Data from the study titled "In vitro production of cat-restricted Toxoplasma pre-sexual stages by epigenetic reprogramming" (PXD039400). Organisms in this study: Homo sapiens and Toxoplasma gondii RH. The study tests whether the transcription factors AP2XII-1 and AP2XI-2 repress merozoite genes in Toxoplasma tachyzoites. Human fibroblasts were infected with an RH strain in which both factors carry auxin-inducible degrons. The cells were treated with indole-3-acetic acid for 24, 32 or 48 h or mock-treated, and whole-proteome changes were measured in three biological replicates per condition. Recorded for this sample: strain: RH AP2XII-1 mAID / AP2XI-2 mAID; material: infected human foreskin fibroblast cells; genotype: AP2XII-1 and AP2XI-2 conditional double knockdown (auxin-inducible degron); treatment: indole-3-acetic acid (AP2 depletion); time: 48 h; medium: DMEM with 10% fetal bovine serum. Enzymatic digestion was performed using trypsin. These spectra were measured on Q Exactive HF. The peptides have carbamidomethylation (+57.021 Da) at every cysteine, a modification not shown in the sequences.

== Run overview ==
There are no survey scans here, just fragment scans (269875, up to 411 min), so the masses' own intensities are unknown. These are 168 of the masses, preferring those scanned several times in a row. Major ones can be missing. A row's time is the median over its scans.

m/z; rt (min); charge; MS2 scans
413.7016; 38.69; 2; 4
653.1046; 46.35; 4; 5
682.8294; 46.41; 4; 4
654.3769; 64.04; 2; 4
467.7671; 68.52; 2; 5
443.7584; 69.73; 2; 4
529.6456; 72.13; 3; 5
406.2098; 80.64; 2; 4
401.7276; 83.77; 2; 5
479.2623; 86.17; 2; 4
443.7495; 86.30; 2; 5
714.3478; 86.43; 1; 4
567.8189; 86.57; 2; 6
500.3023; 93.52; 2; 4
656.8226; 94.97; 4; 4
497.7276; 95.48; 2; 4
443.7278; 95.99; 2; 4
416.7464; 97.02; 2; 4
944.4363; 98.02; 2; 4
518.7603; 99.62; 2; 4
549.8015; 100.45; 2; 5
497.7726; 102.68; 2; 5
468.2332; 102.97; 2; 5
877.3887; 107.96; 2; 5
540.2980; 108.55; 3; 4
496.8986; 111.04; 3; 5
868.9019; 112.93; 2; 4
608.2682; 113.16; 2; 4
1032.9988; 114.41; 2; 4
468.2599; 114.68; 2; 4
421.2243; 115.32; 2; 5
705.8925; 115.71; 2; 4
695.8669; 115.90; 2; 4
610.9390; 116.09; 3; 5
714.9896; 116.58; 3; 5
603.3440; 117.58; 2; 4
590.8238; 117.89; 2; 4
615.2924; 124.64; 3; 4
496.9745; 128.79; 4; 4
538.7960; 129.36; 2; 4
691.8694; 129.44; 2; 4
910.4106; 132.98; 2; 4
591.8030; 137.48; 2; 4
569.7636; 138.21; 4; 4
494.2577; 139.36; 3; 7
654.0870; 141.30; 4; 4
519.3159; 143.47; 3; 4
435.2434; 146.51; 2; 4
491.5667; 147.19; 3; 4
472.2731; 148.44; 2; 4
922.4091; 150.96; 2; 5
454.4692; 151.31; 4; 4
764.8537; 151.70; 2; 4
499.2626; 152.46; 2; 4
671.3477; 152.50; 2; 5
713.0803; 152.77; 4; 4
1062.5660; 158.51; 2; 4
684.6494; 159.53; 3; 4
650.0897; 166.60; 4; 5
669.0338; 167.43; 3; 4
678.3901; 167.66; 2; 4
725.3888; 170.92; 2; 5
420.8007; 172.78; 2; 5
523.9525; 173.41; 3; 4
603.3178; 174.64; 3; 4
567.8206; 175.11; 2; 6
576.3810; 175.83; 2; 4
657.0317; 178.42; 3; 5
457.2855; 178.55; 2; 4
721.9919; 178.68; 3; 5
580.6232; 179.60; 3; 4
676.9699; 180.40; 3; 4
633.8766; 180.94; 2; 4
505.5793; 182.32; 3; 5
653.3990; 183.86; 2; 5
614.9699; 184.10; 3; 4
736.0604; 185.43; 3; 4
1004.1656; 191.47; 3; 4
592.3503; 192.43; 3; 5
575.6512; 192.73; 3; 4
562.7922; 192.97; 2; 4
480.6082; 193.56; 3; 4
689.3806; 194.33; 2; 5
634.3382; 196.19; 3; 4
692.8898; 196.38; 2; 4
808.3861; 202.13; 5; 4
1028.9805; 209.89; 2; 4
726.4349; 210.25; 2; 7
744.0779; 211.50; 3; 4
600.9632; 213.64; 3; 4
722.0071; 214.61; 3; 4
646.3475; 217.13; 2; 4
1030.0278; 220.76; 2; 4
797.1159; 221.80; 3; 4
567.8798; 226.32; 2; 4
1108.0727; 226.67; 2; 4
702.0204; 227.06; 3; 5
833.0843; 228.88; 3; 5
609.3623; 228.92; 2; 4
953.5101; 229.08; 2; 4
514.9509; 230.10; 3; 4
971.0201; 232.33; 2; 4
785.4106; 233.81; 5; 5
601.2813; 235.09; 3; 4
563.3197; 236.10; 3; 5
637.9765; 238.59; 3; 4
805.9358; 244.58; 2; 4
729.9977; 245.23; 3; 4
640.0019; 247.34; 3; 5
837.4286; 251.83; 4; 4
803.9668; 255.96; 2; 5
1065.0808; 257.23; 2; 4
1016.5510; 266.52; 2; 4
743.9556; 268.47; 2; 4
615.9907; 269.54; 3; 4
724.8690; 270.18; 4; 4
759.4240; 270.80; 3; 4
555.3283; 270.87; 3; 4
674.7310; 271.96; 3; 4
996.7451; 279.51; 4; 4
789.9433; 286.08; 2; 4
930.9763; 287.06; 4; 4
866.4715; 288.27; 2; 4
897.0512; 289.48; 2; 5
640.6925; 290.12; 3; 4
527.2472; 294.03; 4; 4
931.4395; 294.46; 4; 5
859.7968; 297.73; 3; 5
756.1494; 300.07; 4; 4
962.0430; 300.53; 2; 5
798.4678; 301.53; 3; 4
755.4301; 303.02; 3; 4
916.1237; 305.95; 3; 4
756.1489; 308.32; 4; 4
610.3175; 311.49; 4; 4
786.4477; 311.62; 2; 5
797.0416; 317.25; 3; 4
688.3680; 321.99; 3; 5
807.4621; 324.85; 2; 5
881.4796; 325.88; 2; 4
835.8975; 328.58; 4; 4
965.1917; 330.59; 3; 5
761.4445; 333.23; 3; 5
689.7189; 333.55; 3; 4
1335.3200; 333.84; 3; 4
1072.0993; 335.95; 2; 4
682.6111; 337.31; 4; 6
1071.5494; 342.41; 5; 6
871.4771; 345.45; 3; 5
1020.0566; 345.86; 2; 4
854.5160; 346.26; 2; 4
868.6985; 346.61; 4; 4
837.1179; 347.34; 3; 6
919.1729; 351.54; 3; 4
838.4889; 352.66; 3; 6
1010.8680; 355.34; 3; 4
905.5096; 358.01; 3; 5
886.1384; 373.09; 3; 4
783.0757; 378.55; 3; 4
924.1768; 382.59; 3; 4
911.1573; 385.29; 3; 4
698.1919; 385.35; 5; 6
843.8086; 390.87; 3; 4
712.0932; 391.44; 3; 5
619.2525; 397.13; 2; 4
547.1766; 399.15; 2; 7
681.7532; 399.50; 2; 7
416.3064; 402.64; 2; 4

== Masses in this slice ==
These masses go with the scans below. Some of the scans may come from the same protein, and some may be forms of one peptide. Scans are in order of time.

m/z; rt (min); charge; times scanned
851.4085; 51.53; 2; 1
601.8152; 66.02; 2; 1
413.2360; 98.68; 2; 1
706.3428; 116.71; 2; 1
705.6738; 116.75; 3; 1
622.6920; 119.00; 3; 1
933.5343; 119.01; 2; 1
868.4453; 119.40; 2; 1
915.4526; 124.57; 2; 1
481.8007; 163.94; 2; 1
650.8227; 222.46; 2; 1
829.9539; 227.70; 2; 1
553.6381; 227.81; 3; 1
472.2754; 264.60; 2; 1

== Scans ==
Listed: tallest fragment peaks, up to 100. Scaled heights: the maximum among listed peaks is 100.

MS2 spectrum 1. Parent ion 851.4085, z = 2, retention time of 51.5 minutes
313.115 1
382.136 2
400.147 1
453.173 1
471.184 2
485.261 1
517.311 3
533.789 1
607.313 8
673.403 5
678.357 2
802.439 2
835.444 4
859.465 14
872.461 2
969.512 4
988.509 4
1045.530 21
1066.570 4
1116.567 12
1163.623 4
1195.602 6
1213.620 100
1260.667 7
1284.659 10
Fragment ions: y4 = 517.311; y6 +GV = 673.403; y7 +E = 802.439; y8 +G = 859.465; y9 +E = 988.509; y10 +G = 1045.530; y11 +A = 1116.567; y12 +P = 1213.620; y12^2 = 607.313; y13 +A = 1284.659; y12-H2O = 1195.602; b4-H2O = 313.115; b5-H2O = 400.147; b6-H2O = 471.184
Possible sequences:
1. SADGSAPAGEGEGVTLQR: near certain

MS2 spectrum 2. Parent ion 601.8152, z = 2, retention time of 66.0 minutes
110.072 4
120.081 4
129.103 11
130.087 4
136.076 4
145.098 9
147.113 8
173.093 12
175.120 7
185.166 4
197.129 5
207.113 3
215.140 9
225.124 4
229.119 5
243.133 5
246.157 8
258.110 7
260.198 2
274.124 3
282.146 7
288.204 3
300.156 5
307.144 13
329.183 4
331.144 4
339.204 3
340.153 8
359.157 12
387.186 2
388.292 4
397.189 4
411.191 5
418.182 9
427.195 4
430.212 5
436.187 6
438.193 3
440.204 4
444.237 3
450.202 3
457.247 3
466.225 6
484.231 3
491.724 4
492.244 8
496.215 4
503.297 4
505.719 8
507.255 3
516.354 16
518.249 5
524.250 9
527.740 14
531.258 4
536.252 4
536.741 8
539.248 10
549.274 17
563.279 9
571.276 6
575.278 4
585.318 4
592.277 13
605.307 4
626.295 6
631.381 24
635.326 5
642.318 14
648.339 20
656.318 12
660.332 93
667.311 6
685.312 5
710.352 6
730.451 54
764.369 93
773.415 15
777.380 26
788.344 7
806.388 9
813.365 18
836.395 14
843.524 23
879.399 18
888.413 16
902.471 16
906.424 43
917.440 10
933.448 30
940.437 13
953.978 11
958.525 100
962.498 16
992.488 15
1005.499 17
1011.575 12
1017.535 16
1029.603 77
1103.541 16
Fragment ions: y1 +K = 147.113; y6 = 492.244; y7 +A = 563.279; y7^2 = 282.146; y8 +P = 660.332; y9 +L = 773.415; y10 +C = 933.448; b4 = 430.212; y1-NH3 = 130.087; y8-H2O = 642.318; a2 = 129.103
Possible sequences:
1. VGLCLPAGGGSSK: near certain

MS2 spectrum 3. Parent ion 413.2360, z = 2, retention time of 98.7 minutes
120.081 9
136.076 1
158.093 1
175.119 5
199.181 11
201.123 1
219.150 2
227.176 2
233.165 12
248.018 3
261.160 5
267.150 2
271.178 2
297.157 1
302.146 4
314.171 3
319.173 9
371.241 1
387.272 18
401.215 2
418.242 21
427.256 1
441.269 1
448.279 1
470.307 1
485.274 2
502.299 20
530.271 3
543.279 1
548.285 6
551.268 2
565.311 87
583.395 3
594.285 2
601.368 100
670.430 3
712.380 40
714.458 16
Fragment ions: y1 +R = 175.119; y3 +GS = 319.173; y4 +V = 418.242; y5 +F = 565.311; y6 +F = 712.380; b2 +LF = 261.160; y1-NH3 = 158.093; y3-NH3 = 302.146; y4-NH3 = 401.215; y5-NH3 = 548.285; a2 = 233.165; immonium F = 120.081
Possible sequences:
1. LFFVGSR: very likely

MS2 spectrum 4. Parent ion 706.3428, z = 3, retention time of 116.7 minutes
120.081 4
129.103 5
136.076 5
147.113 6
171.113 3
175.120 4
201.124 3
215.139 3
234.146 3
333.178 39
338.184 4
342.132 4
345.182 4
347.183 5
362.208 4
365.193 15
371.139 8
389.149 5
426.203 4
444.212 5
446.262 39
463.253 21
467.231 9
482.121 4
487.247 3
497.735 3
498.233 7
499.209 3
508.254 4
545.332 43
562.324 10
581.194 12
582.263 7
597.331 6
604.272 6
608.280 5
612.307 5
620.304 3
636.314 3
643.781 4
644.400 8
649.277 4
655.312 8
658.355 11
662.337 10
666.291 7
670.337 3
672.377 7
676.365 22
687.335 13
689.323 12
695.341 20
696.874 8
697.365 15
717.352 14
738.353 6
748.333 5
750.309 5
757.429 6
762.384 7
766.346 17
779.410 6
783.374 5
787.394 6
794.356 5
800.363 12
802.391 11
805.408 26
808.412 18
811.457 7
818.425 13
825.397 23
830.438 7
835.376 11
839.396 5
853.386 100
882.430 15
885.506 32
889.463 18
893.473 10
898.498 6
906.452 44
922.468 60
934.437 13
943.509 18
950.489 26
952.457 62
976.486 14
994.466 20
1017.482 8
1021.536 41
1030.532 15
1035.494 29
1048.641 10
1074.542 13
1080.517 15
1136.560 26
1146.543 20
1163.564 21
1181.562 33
Fragment ions: y1 +K = 147.113; y2 +S = 234.146; y3 +Q = 362.208; y4 +T = 463.253; y5 +V = 562.324; y6 +N = 676.365; y7 +E = 805.408; y8 +T = 906.452; y9 +E = 1035.494; y10 +Q = 1163.564; b3 +NLH = 365.193; b7 = 853.386; b8 +V = 952.457; b9 +Q = 1080.517; y1-H2O = 129.103; y3-NH3 = 345.182; y6-H2O = 658.355; y7-H2O = 787.394; y9-H2O = 1017.482; y10-NH3 = 1146.543; b3-H2O = 347.183; b7-H2O = 835.376; b8-H2O = 934.437; a7 = 825.397; int. PED = 342.132; int. TENV = 444.212; immonium F = 120.081
Possible sequences:
1. NLHPEDFVQETENVTQSK with an M+2 precursor: near certain

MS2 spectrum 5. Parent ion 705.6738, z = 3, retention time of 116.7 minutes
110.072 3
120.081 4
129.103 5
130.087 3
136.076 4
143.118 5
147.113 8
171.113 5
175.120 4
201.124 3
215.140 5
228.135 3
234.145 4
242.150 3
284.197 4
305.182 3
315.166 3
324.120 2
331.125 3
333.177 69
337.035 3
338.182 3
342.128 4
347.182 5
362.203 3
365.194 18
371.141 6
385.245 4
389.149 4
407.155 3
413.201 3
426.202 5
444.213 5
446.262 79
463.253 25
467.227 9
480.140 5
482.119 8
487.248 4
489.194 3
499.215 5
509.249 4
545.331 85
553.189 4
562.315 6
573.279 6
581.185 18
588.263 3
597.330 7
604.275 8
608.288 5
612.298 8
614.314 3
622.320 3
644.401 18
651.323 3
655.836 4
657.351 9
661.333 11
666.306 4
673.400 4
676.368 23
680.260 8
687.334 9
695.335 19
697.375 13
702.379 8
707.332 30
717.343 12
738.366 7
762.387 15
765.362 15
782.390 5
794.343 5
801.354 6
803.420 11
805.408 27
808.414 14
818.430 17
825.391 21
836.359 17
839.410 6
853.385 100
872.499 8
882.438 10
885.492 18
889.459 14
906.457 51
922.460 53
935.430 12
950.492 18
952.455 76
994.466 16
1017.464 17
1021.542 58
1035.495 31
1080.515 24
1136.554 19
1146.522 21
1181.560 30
Fragment ions: y1 +K = 147.113; y2 +S = 234.145; y3 +Q = 362.203; y4 +T = 463.253; y5 +V = 562.315; y6 +N = 676.368; y7 +E = 805.408; y8 +T = 906.457; y9 +E = 1035.495; b2 +NL = 228.135; b3 +H = 365.194; b7 = 853.385; b8 +V = 952.455; b9 +Q = 1080.515; y1-H2O = 129.103; y1-NH3 = 130.087; y9-H2O^2 = 509.249; y10-NH3 = 1146.522; b3-H2O = 347.182; b5-H2O = 573.279; b7-NH3 = 836.359; b8-NH3 = 935.430; a7 = 825.391; int. NVT = 315.166; int. PED-H2O = 324.120; int. PED = 342.128; int. TENV = 444.213; immonium H = 110.072; immonium F = 120.081
Possible sequences:
1. NLHPEDFVQETENVTQSK: near certain

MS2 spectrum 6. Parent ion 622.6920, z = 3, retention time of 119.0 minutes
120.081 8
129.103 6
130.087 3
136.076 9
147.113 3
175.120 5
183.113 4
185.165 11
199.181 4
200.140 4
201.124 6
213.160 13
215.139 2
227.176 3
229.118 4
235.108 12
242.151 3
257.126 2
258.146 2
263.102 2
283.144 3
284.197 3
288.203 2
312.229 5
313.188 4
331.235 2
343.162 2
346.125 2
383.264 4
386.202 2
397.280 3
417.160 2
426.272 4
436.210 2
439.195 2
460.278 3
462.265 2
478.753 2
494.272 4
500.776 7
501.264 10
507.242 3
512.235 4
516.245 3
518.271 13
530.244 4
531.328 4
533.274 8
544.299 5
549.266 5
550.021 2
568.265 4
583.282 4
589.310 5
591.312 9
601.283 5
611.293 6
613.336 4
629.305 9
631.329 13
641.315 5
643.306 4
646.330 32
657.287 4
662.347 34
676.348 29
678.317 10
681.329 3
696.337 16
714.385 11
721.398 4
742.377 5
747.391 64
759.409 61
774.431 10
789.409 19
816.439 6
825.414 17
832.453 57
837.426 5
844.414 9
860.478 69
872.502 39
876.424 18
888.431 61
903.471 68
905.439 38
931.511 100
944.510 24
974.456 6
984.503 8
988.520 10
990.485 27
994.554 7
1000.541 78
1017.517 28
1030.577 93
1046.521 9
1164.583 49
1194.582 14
Fragment ions: y1 +R = 175.120; y4 +NQT = 518.271; y5 +Q = 646.330; y6 +L = 759.409; y7 +L = 872.502; y8 +Q = 1000.541; y8^2 = 500.776; b2 +IL = 227.176; b4 +AQ = 426.272; b9 = 994.554; y5-NH3 = 629.305; y6-NH3 = 742.377; a2 = 199.181
Possible sequences:
1. ILAQLAQQQLLQNQTR: near certain
Looks chimeric with: GVSPAGLAESLSR, 2+, precursor 622.34. Ions: y4 = 462.265; y5 = 591.312; y6 = 662.347; y8 = 832.453

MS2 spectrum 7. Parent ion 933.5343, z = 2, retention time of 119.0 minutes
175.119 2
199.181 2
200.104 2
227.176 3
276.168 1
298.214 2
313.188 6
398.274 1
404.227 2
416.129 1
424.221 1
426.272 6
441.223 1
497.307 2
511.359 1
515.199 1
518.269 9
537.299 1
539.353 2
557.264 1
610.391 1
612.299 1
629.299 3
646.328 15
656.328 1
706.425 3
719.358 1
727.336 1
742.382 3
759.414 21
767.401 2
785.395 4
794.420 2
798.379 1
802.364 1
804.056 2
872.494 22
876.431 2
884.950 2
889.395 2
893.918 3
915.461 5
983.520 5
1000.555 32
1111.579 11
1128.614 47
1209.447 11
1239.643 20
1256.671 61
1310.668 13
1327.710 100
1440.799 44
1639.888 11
Same neutral mass as scan 6, at another charge and at about the same time. Shared peaks include that scan's b2, b4, y1, y4, y5, y6, y7 and y8.
Fragment ions: y1 +R = 175.119; y2 +T = 276.168; y3 +Q = 404.227; y4 +N = 518.269; y5 +Q = 646.328; y6 +L = 759.414; y7 +L = 872.494; y8 +Q = 1000.555; y9 +Q = 1128.614; y10 +Q = 1256.671; y11 +A = 1327.710; y12 +L = 1440.799; y14 +AQ = 1639.888; b2 +IL = 227.176; b3 +A = 298.214; b4 +Q = 426.272; b5 +L = 539.353; b6 +A = 610.391; y5-NH3 = 629.299; y6-NH3 = 742.382; y8-NH3 = 983.520; y9-NH3 = 1111.579; y10-NH3 = 1239.643; a2 = 199.181; a4 = 398.274; a5 = 511.359; int. AQ = 200.104; int. LAQ = 313.188
Possible sequences:
1. ILAQLAQQQLLQNQTR: near certain

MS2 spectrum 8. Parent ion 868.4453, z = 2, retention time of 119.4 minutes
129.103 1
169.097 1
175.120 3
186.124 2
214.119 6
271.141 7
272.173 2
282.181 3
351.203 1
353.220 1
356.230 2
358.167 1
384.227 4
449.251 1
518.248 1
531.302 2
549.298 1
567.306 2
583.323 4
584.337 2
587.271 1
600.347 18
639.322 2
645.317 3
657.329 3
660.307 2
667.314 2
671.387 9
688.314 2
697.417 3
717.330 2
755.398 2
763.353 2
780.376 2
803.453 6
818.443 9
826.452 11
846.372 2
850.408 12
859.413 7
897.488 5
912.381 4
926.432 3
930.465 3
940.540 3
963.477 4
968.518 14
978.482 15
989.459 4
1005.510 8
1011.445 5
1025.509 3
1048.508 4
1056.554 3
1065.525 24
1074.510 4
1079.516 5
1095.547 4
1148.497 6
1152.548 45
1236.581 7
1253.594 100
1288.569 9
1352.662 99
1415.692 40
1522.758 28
Fragment ions: y1 +R = 175.120; y5 = 600.347; y6 +A = 671.387; y7 +F = 818.443; y8 +C = 978.482; y9 +S = 1065.525; y10 +S = 1152.548; y11 +T = 1253.594; y12 +V = 1352.662; y14 +GI = 1522.758; b2 +NV = 214.119; b3 +G = 271.141; b4 +I = 384.227; b6 +VT = 584.337; y5-NH3 = 583.323; y11-NH3 = 1236.581; b6-NH3 = 567.306; b14-H2O = 1415.692; a2 = 186.124; a4 = 356.230; int. AP = 169.097
Possible sequences:
1. NVGIVTSSCFAPSLQR: near certain

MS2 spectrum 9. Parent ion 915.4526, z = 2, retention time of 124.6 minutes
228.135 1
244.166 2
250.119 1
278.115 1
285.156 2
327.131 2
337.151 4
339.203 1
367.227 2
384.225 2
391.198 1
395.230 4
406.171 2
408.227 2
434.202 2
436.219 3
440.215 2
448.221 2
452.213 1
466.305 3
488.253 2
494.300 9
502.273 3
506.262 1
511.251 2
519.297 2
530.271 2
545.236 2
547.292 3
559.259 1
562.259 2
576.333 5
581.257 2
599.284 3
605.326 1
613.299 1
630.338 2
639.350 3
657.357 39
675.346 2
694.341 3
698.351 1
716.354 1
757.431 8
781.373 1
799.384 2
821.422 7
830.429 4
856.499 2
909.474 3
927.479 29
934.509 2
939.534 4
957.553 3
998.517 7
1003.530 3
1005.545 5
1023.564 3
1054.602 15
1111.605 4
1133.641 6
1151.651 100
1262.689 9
Fragment ions: no ion series assigned
Possible sequences: none found

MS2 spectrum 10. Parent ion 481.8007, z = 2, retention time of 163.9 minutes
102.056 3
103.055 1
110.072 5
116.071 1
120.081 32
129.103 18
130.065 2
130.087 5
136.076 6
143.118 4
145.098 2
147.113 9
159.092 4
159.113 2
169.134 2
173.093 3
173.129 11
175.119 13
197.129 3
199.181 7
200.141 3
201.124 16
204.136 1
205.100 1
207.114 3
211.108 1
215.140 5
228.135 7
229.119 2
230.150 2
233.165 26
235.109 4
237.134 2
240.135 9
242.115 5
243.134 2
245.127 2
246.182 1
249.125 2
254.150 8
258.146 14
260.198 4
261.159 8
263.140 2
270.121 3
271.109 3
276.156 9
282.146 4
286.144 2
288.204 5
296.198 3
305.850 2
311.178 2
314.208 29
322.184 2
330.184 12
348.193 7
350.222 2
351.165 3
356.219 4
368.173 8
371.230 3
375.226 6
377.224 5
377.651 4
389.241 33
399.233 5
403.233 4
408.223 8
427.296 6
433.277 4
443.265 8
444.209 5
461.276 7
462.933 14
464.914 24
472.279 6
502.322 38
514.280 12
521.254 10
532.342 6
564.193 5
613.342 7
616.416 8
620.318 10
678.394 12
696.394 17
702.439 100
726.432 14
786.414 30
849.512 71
Fragment ions: y1 +K = 147.113; y2 +E = 276.156; y3 +L = 389.241; y4 +L = 502.322; y6 +SI = 702.439; y7 +F = 849.512; b2 +IF = 261.159; b3 +S = 348.193; b4 +I = 461.276; y1-H2O = 129.103; y1-NH3 = 130.087; y2-H2O = 258.146; y3-H2O = 371.230; b3-H2O = 330.184; b4-H2O = 443.265; a2 = 233.165; int. SI-CO = 173.129; int. SI = 201.124; int. FS-CO = 207.114; int. LE-CO = 215.140; int. FS = 235.109; int. LE = 243.134; int. SIL-H2O = 296.198; int. SIL = 314.208; int. LLE = 356.219; immonium E = 102.056; immonium F = 120.081
Possible sequences:
1. IFSILLEK: near certain

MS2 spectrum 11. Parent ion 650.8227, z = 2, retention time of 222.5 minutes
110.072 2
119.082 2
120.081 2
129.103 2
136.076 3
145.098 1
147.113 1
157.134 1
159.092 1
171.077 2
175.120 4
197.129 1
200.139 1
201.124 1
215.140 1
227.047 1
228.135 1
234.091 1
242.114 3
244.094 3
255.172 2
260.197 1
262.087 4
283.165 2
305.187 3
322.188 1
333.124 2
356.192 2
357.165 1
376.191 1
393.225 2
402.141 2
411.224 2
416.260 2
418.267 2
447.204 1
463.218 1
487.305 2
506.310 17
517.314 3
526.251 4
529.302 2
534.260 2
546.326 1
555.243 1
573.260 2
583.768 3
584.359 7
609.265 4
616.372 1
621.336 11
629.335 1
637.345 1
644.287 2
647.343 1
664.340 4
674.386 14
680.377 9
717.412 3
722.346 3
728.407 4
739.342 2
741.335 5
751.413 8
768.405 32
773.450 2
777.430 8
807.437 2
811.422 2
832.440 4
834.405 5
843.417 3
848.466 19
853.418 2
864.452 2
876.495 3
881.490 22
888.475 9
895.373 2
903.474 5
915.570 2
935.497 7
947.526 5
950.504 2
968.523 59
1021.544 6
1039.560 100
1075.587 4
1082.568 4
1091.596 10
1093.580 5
Fragment ions: y1 +R = 175.120; y2 +F = 322.188; y3 +A = 393.225; y4 +L = 506.310; y5 +D = 621.336; y6 +F = 768.405; y7 +L = 881.490; y8 +S = 968.523; y9 +A = 1039.560; b2 +TC = 262.087; b3 +A = 333.124; y8-H2O = 950.504; y9-H2O = 1021.544; b4-H2O = 402.141; a2 = 234.091; int. SL = 201.124; int. SLFD = 463.218; immonium F = 120.081
Possible sequences:
1. TCASLFDLAFR: near certain
Looks chimeric with: TAVIDHHNYDISDLGQHTLIVADTENLLK, 5+, precursor 649.94. Ions: y1 = 147.113; y2 = 260.197; y5 = 616.372; y6 = 717.412; y7 = 832.440; y8 = 903.474

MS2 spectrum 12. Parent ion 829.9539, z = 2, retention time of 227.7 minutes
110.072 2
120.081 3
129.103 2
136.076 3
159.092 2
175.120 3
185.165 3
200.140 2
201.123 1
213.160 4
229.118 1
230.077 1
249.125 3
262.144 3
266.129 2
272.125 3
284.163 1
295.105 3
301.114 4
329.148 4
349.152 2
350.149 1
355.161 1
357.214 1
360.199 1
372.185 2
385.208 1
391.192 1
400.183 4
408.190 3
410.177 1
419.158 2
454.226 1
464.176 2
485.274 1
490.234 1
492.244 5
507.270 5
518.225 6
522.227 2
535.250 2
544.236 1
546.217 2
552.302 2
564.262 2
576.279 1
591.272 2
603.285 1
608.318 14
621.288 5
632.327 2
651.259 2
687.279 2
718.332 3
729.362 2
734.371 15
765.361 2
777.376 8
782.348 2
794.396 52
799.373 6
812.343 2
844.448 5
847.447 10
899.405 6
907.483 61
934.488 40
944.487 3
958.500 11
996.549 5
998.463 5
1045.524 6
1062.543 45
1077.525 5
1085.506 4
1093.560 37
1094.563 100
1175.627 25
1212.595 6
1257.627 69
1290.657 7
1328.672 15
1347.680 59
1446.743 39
Fragment ions: y1 +R = 175.120; y3 +ES = 391.192; y4 +T = 492.244; y5 +E = 621.288; y6 +L = 734.371; y7 +L = 847.447; y8 +S = 934.488; y9 +Q = 1062.543; y10 +I = 1175.627; y11 +D = 1290.657; y12 +G = 1347.680; y13 +V = 1446.743; b2 +LV = 213.160; y9-NH3 = 1045.524; a2 = 185.165; int. VGD = 272.125; int. VGDI = 385.208
Possible sequences:
1. LVVGDIQSLLETESR: near certain
Looks chimeric with: VDNAYWLWTFQGR, 2+, precursor 828.40. Ions: b3 = 329.148; y3 = 360.199; b4 = 400.183; y4 = 507.270; y5 = 608.318; y6 = 794.396; y7 = 907.483; y8 = 1093.560

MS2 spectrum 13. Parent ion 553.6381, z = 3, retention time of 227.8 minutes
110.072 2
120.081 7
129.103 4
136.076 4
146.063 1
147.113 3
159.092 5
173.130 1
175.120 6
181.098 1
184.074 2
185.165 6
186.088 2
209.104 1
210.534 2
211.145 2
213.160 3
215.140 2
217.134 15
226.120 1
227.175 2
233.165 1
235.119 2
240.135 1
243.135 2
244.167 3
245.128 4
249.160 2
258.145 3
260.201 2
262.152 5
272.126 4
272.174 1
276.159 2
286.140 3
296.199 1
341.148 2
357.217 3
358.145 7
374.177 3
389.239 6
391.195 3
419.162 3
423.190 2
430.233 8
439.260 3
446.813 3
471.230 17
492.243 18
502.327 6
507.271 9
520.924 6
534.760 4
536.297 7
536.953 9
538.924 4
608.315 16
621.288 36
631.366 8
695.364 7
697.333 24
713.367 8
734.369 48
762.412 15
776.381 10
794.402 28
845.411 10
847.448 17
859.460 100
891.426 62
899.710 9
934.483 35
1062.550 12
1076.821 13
The same neutral mass as scan 12, in a different charge state and at about the same time. Recurring here: that scan's y1, y3, y4, y5, y6, y7, y8 and y9.
Fragment ions: y1 +R = 175.120; y2 +S = 262.152; y3 +E = 391.195; y4 +T = 492.243; y5 +E = 621.288; y6 +L = 734.369; y7 +L = 847.448; y8 +S = 934.483; y9 +Q = 1062.550; b2 +LV = 213.160; y2-NH3 = 245.128; a2 = 185.165; int. VGD = 272.126; int. GDI = 286.140
Possible sequences:
1. LVVGDIQSLLETESR: near certain

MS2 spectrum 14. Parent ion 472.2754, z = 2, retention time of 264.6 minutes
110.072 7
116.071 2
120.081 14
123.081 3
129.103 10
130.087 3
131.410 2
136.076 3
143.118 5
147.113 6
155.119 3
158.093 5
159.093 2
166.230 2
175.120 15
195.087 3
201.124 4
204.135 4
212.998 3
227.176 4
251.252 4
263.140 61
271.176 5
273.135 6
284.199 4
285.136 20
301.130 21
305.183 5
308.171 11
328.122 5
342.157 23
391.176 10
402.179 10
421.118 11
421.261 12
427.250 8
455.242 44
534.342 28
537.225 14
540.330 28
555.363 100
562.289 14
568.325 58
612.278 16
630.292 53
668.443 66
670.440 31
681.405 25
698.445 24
Fragment ions: y2 +PF = 263.140; b2 +FH = 285.136; b3 +G = 342.157; b4 +L = 455.242; b5 +L = 568.325; b6 +L = 681.405; a5 = 540.330; int. GLL = 284.199; int. HGL = 308.171; immonium H = 110.072; immonium F = 120.081
Possible sequences:
1. FHGLLLPF: very likely

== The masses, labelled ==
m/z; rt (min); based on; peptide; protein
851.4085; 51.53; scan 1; SADGSAPAGEGEGVTLQR; SLC7A5
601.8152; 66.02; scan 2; VGLCLPAGGGSSK; Aminomethyltransferase, mitochondrial, putative (B9Q7A8)
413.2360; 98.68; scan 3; LFFVGSR; SLC7A5 (or a close relative)
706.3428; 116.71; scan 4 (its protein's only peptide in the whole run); NLHPEDFVQETENVTQSK with an M+2 precursor; Putative transmembrane protein (B6KB07) (rests on one peptide)
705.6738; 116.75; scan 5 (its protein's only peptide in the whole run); NLHPEDFVQETENVTQSK; Putative transmembrane protein (B6KB07) (rests on one peptide)
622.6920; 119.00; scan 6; ILAQLAQQQLLQNQTR; Aminomethyltransferase, mitochondrial, putative (B9Q7A8)
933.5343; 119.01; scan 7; ILAQLAQQQLLQNQTR; Aminomethyltransferase, mitochondrial, putative (B9Q7A8)
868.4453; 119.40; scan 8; NVGIVTSSCFAPSLQR; Aminomethyltransferase, mitochondrial, putative (B9Q7A8)
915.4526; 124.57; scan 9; unassigned; -
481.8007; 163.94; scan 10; IFSILLEK; Aminomethyltransferase, mitochondrial, putative (B9Q7A8)
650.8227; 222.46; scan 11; TCASLFDLAFR; Aminomethyltransferase, mitochondrial, putative (B9Q7A8)
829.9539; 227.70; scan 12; LVVGDIQSLLETESR; Aminomethyltransferase, mitochondrial, putative (B9Q7A8)
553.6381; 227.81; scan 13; LVVGDIQSLLETESR; Aminomethyltransferase, mitochondrial, putative (B9Q7A8)
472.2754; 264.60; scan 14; FHGLLLPF; Aminomethyltransferase, mitochondrial, putative (B9Q7A8)

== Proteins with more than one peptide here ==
- Scans 1 and 3: 2 peptides of Large neutral amino acids transporter small subunit 1 (SLC7A5, Q01650, Homo sapiens). These scans cover residues 31-48 and 349-355 of its 507 residues. 1 of the peptides could also come from a close relative.
- Scans 2, 6, 7, 8, 10, 11, 12, 13 and 14: 7 peptides of Aminomethyltransferase, mitochondrial, putative (BN1205_059770, B9Q7A8, Toxoplasma gondii). These scans cover residues 473-480, 496-506, 523-537, 667-674, 733-748, 781-793 and 804-819 of its 867 residues.